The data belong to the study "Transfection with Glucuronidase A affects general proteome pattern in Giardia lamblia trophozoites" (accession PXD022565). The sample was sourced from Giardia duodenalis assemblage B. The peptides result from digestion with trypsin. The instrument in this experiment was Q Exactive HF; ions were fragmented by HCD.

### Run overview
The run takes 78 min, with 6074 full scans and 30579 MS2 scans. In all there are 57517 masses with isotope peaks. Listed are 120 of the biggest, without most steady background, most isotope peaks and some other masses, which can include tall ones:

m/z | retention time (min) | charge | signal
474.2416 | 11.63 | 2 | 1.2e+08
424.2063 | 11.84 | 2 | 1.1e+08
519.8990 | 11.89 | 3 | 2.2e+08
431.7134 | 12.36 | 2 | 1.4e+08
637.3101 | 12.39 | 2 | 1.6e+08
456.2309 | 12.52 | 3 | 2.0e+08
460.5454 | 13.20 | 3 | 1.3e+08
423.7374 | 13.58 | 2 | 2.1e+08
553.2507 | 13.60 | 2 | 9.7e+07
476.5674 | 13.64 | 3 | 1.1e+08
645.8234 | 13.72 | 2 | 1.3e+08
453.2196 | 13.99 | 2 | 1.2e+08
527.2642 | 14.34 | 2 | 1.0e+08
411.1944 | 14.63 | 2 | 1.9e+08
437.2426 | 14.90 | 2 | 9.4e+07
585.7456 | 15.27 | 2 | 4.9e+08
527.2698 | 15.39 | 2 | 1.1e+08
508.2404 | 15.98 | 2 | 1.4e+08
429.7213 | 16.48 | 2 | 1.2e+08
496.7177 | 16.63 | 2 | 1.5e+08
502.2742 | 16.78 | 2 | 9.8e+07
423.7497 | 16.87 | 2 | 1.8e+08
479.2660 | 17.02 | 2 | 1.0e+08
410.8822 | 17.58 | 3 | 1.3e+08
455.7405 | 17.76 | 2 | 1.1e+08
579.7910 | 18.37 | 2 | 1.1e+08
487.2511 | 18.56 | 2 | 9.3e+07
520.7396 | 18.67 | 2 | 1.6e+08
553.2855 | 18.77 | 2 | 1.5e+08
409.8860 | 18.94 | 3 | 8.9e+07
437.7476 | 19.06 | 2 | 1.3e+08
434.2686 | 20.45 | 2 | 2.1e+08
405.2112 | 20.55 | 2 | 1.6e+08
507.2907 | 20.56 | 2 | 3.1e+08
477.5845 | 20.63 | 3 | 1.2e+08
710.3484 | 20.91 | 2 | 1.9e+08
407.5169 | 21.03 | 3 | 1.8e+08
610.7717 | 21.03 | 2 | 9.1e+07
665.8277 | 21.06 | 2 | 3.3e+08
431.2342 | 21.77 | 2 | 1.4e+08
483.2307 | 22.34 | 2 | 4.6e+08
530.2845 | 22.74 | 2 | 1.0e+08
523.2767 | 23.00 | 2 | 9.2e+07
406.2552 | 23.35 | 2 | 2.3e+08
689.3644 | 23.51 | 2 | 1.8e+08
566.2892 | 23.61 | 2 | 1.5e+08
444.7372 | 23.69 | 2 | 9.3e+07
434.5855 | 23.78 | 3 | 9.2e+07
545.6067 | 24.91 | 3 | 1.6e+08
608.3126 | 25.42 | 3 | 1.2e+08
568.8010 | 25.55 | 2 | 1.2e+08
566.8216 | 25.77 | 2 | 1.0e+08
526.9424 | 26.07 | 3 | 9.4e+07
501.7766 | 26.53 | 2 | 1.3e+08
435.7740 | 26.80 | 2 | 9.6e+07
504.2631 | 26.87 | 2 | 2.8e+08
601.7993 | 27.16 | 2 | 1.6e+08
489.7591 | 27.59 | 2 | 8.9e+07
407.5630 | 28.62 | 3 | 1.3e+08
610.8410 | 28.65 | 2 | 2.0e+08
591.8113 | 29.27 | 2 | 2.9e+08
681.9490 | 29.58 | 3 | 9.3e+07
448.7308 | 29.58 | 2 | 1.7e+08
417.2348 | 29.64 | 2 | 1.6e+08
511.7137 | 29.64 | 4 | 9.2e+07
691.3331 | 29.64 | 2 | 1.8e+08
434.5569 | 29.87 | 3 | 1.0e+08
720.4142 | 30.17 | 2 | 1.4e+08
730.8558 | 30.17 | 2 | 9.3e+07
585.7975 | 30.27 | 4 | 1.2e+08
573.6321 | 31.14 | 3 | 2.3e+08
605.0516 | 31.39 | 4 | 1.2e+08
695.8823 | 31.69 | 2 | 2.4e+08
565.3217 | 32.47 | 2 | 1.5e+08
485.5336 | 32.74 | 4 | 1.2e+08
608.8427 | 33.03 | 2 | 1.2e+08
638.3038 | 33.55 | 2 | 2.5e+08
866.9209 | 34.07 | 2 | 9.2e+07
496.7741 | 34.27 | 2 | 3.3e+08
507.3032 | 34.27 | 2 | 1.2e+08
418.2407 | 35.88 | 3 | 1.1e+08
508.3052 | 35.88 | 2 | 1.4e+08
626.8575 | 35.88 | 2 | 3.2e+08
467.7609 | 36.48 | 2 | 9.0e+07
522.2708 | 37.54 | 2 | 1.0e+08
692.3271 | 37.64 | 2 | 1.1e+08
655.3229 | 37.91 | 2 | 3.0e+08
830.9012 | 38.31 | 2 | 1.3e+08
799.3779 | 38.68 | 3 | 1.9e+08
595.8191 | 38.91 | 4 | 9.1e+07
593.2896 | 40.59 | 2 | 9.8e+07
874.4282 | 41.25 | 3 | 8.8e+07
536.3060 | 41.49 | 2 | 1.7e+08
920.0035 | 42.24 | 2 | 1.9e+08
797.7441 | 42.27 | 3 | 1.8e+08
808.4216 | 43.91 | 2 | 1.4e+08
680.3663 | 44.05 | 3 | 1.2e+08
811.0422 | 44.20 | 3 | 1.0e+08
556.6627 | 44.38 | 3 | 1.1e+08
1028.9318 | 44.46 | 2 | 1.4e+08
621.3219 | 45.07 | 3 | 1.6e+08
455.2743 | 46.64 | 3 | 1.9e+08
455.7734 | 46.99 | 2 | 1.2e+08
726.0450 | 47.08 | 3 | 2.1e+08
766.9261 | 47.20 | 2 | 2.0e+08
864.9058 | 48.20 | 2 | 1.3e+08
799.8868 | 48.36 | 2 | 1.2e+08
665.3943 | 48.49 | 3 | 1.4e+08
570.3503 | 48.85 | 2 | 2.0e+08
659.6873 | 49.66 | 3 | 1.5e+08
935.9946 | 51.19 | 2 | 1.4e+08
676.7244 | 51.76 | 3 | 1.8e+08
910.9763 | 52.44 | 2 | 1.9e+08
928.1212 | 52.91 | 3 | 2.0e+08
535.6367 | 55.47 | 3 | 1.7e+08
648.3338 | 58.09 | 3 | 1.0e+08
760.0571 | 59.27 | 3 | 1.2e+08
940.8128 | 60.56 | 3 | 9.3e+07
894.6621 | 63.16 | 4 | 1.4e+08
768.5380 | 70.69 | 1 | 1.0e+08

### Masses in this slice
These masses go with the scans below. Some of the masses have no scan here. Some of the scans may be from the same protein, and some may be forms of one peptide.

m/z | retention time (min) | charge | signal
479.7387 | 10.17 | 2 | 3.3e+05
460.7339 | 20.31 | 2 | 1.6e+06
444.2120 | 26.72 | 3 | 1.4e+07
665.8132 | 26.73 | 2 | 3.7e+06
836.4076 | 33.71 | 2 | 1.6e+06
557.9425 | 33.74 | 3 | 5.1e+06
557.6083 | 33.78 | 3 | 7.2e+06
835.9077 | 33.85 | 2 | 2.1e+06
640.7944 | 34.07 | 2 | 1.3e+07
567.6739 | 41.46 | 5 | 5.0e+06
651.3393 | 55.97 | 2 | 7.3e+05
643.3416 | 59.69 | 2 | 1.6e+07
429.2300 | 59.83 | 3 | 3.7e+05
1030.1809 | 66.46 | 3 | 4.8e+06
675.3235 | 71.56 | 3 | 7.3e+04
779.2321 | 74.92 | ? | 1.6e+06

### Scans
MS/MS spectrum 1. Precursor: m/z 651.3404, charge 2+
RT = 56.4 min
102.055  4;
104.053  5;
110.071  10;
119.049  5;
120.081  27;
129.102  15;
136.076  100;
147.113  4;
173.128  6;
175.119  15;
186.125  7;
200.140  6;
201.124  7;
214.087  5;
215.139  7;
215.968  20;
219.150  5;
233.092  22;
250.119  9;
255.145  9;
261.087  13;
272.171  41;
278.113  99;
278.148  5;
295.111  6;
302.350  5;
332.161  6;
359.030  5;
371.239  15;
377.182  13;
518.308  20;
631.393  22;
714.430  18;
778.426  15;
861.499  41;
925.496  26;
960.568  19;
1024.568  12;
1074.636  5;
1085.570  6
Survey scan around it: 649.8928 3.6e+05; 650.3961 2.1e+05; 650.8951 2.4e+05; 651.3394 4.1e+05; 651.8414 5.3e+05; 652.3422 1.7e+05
Peak assignments:
m/z 104.053: Imm-M
m/z 120.081: Imm-F
m/z 136.076: Imm-Y
m/z 175.119: y1
m/z 250.119: a2
m/z 255.145: y2-NH3
m/z 261.087: b2-NH3
m/z 272.171: y2
m/z 278.113: b2
m/z 295.111: FM(ox) internal
m/z 371.239: y3
m/z 377.182: b3
m/z 518.308: y4
m/z 631.393: y5
m/z 714.430: y6-CH4SO
m/z 778.426: y6
m/z 861.499: y7-CH4SO
m/z 925.496: y7
m/z 960.568: y8-CH4SO
m/z 1024.568: y8
Match: YNVFM(ox)LFVPR
Assignment confidence: 99%

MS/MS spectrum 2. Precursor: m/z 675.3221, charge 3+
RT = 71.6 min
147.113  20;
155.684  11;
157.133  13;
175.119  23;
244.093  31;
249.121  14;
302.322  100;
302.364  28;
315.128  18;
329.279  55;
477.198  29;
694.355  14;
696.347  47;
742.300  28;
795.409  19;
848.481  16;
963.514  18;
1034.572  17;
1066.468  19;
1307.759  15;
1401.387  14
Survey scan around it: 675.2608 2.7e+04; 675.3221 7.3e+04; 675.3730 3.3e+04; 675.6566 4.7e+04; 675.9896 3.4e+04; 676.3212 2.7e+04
Peak assignments:
m/z 175.119: y1
m/z 477.198: b8++
m/z 696.347: y6
m/z 795.409: y7
m/z 1066.468: b9
Match: MHEFHAEALYVGYVMAR
Assignment confidence: 90%

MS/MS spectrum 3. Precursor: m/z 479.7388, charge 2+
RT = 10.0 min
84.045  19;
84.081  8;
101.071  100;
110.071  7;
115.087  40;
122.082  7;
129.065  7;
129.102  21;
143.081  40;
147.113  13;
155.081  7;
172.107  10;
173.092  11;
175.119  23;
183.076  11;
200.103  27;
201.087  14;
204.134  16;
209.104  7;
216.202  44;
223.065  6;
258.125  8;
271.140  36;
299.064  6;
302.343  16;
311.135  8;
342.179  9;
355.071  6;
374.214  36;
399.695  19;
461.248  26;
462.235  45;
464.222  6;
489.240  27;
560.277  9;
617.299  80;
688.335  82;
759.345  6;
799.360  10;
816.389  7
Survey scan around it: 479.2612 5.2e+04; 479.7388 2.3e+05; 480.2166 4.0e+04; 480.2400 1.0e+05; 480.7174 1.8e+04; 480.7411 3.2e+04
Peak assignments:
m/z 84.045: Imm-Q-NH3
m/z 101.071: Imm-Q
m/z 115.087: a2
m/z 129.065: AG internal
m/z 143.081: b2
m/z 172.107: AQ-CO internal
m/z 175.119: y1
m/z 200.103: AQ internal
m/z 271.140: b3
m/z 342.179: b4
m/z 374.214: y3
m/z 399.695: y8-H2O++
m/z 489.240: y4
m/z 560.277: y5
m/z 617.299: y6
m/z 688.335: y7
m/z 799.360: y8-NH3
m/z 816.389: y8
Match: AAQAGADAQR
Assignment confidence: 99%

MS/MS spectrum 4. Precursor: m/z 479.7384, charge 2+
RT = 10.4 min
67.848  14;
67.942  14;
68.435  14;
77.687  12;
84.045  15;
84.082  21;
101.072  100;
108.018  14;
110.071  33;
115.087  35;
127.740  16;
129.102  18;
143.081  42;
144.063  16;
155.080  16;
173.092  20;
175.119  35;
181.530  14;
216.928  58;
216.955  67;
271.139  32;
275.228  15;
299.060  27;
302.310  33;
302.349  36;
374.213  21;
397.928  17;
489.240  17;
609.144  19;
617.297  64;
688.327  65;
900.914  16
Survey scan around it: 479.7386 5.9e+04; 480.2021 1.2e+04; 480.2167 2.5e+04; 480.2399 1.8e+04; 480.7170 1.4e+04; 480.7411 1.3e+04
The same precursor as scan 3 and at about the same time. The peaks in common include scan 3's b2, b3, y1, y3, y4 and y6.
Peak assignments:
m/z 84.045: Imm-Q-NH3
m/z 101.072: Imm-Q
m/z 115.087: a2
m/z 143.081: b2
m/z 175.119: y1
m/z 271.139: b3
m/z 374.213: y3
m/z 489.240: y4
m/z 617.297: y6
Match: AAQAGADAQR
Assignment confidence: 99%

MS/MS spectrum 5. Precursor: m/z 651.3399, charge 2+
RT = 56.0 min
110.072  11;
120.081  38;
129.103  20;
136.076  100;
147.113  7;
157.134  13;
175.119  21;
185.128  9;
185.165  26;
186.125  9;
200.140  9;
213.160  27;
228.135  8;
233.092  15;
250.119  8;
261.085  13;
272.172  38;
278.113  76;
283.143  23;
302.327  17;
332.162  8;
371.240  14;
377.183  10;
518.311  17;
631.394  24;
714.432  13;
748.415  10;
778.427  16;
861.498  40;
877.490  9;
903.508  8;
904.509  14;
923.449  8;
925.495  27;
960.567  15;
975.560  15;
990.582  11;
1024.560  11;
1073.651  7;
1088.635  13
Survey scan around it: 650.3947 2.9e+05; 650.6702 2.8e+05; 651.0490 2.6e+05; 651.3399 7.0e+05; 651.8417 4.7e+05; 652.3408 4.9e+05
The same precursor as scan 1 and at about the same time. Recurring here: that scan's y1, y2, y3, y4, y5, y6, y7 and y8.
Peak assignments:
m/z 120.081: Imm-F
m/z 136.076: Imm-Y
m/z 175.119: y1
m/z 250.119: a2
m/z 261.085: b2-NH3
m/z 272.172: y2
m/z 278.113: b2
m/z 371.240: y3
m/z 377.183: b3
m/z 518.311: y4
m/z 631.394: y5
m/z 714.432: y6-CH4SO
m/z 778.427: y6
m/z 861.498: y7-CH4SO
m/z 925.495: y7
m/z 960.567: y8-CH4SO
m/z 1024.560: y8
Match: YNVFM(ox)LFVPR
Assignment confidence: 99%

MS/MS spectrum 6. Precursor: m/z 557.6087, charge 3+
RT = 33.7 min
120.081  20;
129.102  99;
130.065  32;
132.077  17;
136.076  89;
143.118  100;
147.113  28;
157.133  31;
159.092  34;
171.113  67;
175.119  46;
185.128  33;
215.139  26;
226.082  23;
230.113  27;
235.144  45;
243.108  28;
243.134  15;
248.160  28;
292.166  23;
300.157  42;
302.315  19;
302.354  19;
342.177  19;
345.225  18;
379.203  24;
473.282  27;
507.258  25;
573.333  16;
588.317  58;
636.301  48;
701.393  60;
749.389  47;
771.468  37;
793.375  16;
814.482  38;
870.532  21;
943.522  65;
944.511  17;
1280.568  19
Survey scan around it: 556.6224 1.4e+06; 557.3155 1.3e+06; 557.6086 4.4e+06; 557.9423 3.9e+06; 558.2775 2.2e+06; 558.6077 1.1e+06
Peak assignments:
m/z 129.102: y1-H2O
m/z 136.076: Imm-Y
m/z 147.113: y1
m/z 159.092: Imm-W
m/z 235.144: a2
m/z 248.160: y2
m/z 379.203: y3
m/z 507.258: y4
m/z 636.301: y5
m/z 749.389: y6
m/z 793.375: b6
m/z 1280.568: y10
Match: VYKTDWEIEQMTK
Assignment confidence: 99%
Probable co-eluting peptide: AVELLDQAVR, charge 2, m/z 557.32; its peaks: b2 171.113, y1 175.119, b3 300.157, y3 345.225, y4 473.282, y6 701.393, y7 814.482, y8 943.522

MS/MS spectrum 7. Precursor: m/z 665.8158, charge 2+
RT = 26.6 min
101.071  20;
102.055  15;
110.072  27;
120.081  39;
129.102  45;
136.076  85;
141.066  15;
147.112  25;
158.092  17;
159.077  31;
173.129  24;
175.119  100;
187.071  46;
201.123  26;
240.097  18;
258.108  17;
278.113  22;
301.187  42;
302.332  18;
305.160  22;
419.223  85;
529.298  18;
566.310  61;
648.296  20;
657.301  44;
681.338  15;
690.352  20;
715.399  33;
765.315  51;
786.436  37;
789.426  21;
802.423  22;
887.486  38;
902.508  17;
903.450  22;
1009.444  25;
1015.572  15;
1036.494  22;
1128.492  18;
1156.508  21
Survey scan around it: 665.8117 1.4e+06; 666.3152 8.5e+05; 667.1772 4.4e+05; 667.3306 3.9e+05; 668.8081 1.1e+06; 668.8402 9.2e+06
Peak assignments:
m/z 120.081: Imm-F
m/z 136.076: Imm-Y
m/z 158.092: y1-NH3
m/z 175.119: y1
m/z 278.113: b2
m/z 305.160: y2-NH3
m/z 419.223: y6++
m/z 566.310: y4
m/z 657.301: parent-NH3++
m/z 681.338: y5
m/z 765.315: b6
m/z 1009.444: b8
m/z 1036.494: y8-NH3
m/z 1156.508: b9
Match: YNTDRDIMFR
Assignment confidence: 99%

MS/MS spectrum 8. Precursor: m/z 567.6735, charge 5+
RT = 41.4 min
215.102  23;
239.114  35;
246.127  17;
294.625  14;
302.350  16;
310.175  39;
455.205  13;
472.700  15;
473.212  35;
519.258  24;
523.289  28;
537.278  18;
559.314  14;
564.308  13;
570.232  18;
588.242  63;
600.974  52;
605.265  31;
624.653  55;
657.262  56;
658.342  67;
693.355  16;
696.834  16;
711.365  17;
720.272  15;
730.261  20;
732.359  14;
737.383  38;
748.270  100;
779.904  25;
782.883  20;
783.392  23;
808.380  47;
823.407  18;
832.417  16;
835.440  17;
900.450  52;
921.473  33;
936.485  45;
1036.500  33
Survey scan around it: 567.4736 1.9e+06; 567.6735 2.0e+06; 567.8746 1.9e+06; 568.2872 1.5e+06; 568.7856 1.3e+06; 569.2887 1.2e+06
Peak assignments:
m/z 215.102: VD internal
m/z 239.114: b2
m/z 294.625: b5++
m/z 310.175: y2
m/z 455.205: b4-H2O
m/z 472.700: b8-H2O++
m/z 473.212: b4
m/z 519.258: y8++
m/z 523.289: y4
m/z 570.232: b5-H2O
m/z 588.242: b5
m/z 600.974: y16+++
m/z 624.653: y17+++
m/z 658.342: y18+++
m/z 730.261: b6-H2O
m/z 737.383: y6
m/z 748.270: b6
m/z 779.904: y13++
m/z 900.450: y7
m/z 936.485: y17++
Match: HTSFDC(cam)ITAGGQHASILHYVDNVYK picked at isotope +1
Assignment confidence: 99%

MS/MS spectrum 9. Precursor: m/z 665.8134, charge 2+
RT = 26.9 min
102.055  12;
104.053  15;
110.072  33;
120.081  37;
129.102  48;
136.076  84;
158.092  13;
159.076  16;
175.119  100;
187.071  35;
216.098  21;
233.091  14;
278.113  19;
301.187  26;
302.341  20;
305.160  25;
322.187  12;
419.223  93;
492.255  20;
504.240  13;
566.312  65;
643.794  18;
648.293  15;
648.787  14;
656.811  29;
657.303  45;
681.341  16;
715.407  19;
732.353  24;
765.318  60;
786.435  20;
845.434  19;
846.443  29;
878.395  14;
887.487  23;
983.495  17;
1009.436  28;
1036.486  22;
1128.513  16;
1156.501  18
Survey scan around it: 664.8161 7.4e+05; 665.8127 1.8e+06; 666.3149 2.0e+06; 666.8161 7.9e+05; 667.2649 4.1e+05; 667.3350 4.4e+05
Same precursor as scan 7 and at about the same time. Recurring here: scan 7's b2, b6, b8, b9, y1, y4, y5 and y6++.
Peak assignments:
m/z 104.053: Imm-M
m/z 120.081: Imm-F
m/z 136.076: Imm-Y
m/z 158.092: y1-NH3
m/z 175.119: y1
m/z 216.098: NT internal
m/z 278.113: b2
m/z 305.160: y2-NH3
m/z 322.187: y2
m/z 419.223: y6++
m/z 566.312: y4
m/z 656.811: parent-H2O++
m/z 657.303: parent-NH3++
m/z 681.341: y5
m/z 765.318: b6
m/z 878.395: b7
m/z 1009.436: b8
m/z 1036.486: y8-NH3
m/z 1128.513: a9
m/z 1156.501: b9
Match: YNTDRDIMFR
Assignment confidence: 99%

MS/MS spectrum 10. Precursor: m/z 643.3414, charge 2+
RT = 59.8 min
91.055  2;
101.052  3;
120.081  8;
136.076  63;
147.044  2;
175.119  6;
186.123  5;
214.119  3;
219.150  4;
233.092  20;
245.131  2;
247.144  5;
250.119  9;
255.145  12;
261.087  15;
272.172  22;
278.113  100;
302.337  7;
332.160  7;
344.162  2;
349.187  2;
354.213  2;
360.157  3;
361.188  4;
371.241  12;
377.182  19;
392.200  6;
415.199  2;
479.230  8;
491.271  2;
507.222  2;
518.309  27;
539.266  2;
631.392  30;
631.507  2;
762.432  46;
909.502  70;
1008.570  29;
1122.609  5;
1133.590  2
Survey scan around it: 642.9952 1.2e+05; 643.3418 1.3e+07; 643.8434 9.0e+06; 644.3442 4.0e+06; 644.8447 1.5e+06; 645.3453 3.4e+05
Against scan 5, this peptide measures about 16.00 Da lighter. The peaks in common include that scan's b2, b3, y1, y2, y3, y4 and y5. Shifted by that mass: scan 5's y6 to 762.432, y7 to 909.502, y8 to 1008.570.
Peak assignments:
m/z 120.081: Imm-F
m/z 136.076: Imm-Y
m/z 175.119: y1
m/z 186.123: NV-CO internal
m/z 214.119: NV internal
m/z 219.150: VF-CO internal
m/z 245.131: ML internal
m/z 247.144: VF internal
m/z 250.119: a2
m/z 255.145: y2-NH3
m/z 261.087: b2-NH3
m/z 272.172: y2
m/z 278.113: b2
m/z 349.187: a3
m/z 354.213: y3-NH3
m/z 360.157: b3-NH3
m/z 361.188: NVF internal
m/z 371.241: y3
m/z 377.182: b3
m/z 392.200: FML internal
m/z 491.271: VFML internal
m/z 507.222: b4-NH3
m/z 518.309: y4
m/z 539.266: FMLF internal
m/z 631.392: y5
m/z 762.432: y6
m/z 909.502: y7
m/z 1008.570: y8
m/z 1122.609: y9
Match: YNVFMLFVPR
Assignment confidence: 99%

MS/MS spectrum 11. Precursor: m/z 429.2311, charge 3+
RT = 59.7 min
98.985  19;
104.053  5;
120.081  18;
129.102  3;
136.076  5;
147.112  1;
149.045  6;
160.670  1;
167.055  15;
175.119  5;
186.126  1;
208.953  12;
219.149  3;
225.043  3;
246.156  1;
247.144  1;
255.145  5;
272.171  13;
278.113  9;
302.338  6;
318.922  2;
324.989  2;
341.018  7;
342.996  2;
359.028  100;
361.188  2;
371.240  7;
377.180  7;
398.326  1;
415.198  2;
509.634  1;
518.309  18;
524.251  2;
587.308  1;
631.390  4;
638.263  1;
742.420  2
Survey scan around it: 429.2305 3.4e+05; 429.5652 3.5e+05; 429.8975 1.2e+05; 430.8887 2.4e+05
Same neutral mass as scan 10, at another charge and at about the same time. Recurring here: scan 10's b2, b3, y1, y2, y3, y4 and y5.
Peak assignments:
m/z 104.053: Imm-M
m/z 120.081: Imm-F
m/z 136.076: Imm-Y
m/z 175.119: y1
m/z 186.126: y3++
m/z 255.145: y2-NH3
m/z 272.171: y2
m/z 278.113: b2
m/z 361.188: NVF internal
m/z 371.240: y3
m/z 377.180: b3
m/z 518.309: y4
m/z 524.251: b4
m/z 631.390: y5
m/z 638.263: b5-NH3
Match: YNVFMLFVPR
Assignment confidence: 99%

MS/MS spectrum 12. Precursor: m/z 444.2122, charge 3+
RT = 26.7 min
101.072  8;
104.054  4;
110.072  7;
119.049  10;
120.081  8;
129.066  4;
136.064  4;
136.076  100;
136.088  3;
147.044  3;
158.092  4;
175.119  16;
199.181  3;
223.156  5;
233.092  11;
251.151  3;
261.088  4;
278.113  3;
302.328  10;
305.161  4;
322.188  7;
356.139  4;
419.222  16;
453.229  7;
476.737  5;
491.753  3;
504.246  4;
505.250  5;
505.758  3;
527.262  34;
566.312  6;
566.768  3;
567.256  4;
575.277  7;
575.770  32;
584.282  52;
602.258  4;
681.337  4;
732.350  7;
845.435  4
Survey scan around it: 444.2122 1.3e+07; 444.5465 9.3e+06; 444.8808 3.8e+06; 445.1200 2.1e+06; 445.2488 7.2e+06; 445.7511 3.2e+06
The same neutral mass as scan 7, at another charge and at about the same time. Recurring here: that scan's b2, y1, y4, y5 and y6++.
Peak assignments:
m/z 104.054: Imm-M
m/z 120.081: Imm-F
m/z 136.076: Imm-Y
m/z 158.092: y1-NH3
m/z 175.119: y1
m/z 261.088: b2-NH3
m/z 278.113: b2
m/z 305.161: y2-NH3
m/z 322.188: y2
m/z 419.222: y6++
m/z 453.229: y3
m/z 476.737: y7++
m/z 527.262: y8++
m/z 566.312: y4
m/z 575.277: y9-H2O++
m/z 575.770: y9-NH3++
m/z 584.282: y9++
m/z 681.337: y5
Match: YNTDRDIMFR
Assignment confidence: 99%

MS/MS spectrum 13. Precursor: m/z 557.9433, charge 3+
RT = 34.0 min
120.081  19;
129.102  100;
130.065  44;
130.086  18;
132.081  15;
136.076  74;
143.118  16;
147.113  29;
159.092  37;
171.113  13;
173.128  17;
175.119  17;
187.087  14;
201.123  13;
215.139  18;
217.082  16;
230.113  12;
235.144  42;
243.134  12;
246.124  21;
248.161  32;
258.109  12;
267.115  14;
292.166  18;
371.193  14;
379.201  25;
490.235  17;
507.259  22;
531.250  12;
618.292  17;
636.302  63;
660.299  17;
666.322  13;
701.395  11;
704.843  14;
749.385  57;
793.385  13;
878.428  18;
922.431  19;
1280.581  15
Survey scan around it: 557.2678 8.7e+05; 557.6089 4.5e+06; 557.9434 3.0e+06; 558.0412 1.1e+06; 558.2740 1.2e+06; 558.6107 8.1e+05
Peak assignments:
m/z 129.102: y1-H2O
m/z 130.086: y1-NH3
m/z 136.076: Imm-Y
m/z 147.113: y1
m/z 159.092: Imm-W
m/z 215.139: EI-CO internal
m/z 217.082: TD internal
m/z 230.113: EQ-CO internal
m/z 235.144: a2
m/z 243.134: EI internal
m/z 248.161: y2
m/z 258.109: EQ internal
m/z 292.166: YK internal
m/z 371.193: IEQ internal
m/z 379.201: y3
m/z 490.235: y4-NH3
m/z 507.259: y4
m/z 618.292: y5-H2O
m/z 636.302: y5
m/z 704.843: y11++
m/z 749.385: y6
m/z 793.385: b6
m/z 878.428: y7
m/z 922.431: b7
m/z 1280.581: y10
Match: VYKTDWEIEQMTK picked at isotope +1
Assignment confidence: 99%

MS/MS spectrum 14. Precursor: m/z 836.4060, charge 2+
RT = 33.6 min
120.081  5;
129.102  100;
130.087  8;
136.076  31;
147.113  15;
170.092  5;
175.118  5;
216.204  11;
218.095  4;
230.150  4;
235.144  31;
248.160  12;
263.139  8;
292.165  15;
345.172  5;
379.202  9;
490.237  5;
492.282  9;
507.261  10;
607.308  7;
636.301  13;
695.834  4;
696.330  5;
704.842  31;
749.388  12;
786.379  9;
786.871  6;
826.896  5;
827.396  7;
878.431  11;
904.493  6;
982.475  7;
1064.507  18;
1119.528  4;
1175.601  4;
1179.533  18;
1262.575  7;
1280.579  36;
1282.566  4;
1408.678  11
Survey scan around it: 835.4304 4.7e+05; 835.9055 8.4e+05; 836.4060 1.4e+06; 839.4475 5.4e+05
Peak assignments:
m/z 129.102: y1-H2O
m/z 130.087: y1-NH3
m/z 136.076: Imm-Y
m/z 147.113: y1
m/z 230.150: y2-H2O
m/z 235.144: a2
m/z 248.160: y2
m/z 263.139: b2
m/z 292.165: YK internal
m/z 379.202: y3
m/z 490.237: y4-NH3
m/z 492.282: b4
m/z 507.261: y4
m/z 607.308: b5
m/z 636.301: y5
m/z 695.834: y11-H2O++
m/z 696.330: y11-NH3++
m/z 704.842: y11++
m/z 749.388: y6
m/z 786.379: y12++
m/z 826.896: parent-H2O++
m/z 827.396: parent-NH3++
m/z 878.431: y7
m/z 1064.507: y8
m/z 1179.533: y9
m/z 1262.575: y10-H2O
m/z 1280.579: y10
m/z 1408.678: y11
Match: VYKTDWEIEQMTK picked at isotope +1
Assignment confidence: 99%

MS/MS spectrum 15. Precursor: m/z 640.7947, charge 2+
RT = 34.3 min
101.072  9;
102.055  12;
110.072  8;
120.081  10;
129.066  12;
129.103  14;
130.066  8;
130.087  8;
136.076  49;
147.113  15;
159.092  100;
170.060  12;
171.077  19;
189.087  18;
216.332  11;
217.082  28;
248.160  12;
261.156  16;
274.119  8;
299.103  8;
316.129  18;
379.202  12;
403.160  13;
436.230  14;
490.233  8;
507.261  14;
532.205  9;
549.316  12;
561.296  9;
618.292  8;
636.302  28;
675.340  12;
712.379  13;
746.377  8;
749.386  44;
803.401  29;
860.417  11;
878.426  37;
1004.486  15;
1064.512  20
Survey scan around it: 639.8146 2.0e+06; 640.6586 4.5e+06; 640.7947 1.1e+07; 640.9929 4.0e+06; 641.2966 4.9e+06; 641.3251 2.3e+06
Relative to scan 6, the neutral mass is about 390.23 Da lighter. The peaks in common include scan 6's y1, y2, y3, y4, y5 and y6.
Peak assignments:
m/z 101.072: Imm-Q
m/z 102.055: Imm-E
m/z 129.103: y1-H2O
m/z 130.087: y1-NH3
m/z 147.113: y1
m/z 159.092: Imm-W
m/z 189.087: a2
m/z 217.082: b2
m/z 248.160: y2
m/z 316.129: WE internal
m/z 379.202: y3
m/z 403.160: b3
m/z 490.233: y4-NH3
m/z 507.261: y4
m/z 532.205: b4
m/z 618.292: y5-H2O
m/z 636.302: y5
m/z 749.386: y6
m/z 860.417: y7-H2O
m/z 878.426: y7
m/z 1064.512: y8
Match: TDWEIEQMTK
Assignment confidence: 99%
Probable co-eluting peptide: LGGHAIYYELGANSNVGGK, charge 3, m/z 640.66; its peaks: y3 261.156, b5 436.230, b6 549.316, y6 561.296, y7 675.340, b7 712.379, y8 746.377, y9 803.401, b9 1004.486

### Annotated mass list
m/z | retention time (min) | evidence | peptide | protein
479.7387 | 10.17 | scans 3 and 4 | AAQAGADAQR | Xaa-Pro dipeptidase (A0A132NZV2)
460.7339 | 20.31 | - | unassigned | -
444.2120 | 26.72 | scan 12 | YNTDRDIMFR | Xaa-Pro dipeptidase (A0A132NZV2)
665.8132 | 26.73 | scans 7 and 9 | YNTDRDIMFR | Xaa-Pro dipeptidase (A0A132NZV2)
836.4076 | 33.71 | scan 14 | VYKTDWEIEQMTK picked at isotope +1 | Xaa-Pro dipeptidase (A0A132NZV2)
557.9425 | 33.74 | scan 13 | VYKTDWEIEQMTK picked at isotope +1 | Xaa-Pro dipeptidase (A0A132NZV2)
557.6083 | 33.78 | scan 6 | VYKTDWEIEQMTK | Xaa-Pro dipeptidase (A0A132NZV2)
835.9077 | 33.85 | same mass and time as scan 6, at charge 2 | VYKTDWEIEQMTK | Xaa-Pro dipeptidase (A0A132NZV2)
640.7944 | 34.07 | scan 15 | TDWEIEQMTK | Xaa-Pro dipeptidase (A0A132NZV2)
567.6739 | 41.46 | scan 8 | HTSFDC(cam)ITAGGQHASILHYVDNVYK picked at isotope +1 | Xaa-Pro dipeptidase (A0A132NZV2)
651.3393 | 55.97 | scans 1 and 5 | YNVFM(ox)LFVPR | Xaa-Pro dipeptidase (A0A132NZV2)
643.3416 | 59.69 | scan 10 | YNVFMLFVPR | Xaa-Pro dipeptidase (A0A132NZV2)
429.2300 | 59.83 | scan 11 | YNVFMLFVPR | Xaa-Pro dipeptidase (A0A132NZV2)
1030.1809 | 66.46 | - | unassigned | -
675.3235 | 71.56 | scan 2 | MHEFHAEALYVGYVMAR | Xaa-Pro dipeptidase (A0A132NZV2)
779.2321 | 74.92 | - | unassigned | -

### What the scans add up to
- Scans 1, 2, 3, 4, 5, 6, 7, 8, 9, 10, 11, 12, 13, 14 and 15: 7 peptides of Xaa-Pro dipeptidase (QR46_0321, A0A132NZV2). These scans cover residues 30-39, 63-72, 147-169, 179-195 and 199-223 of its 444 residues.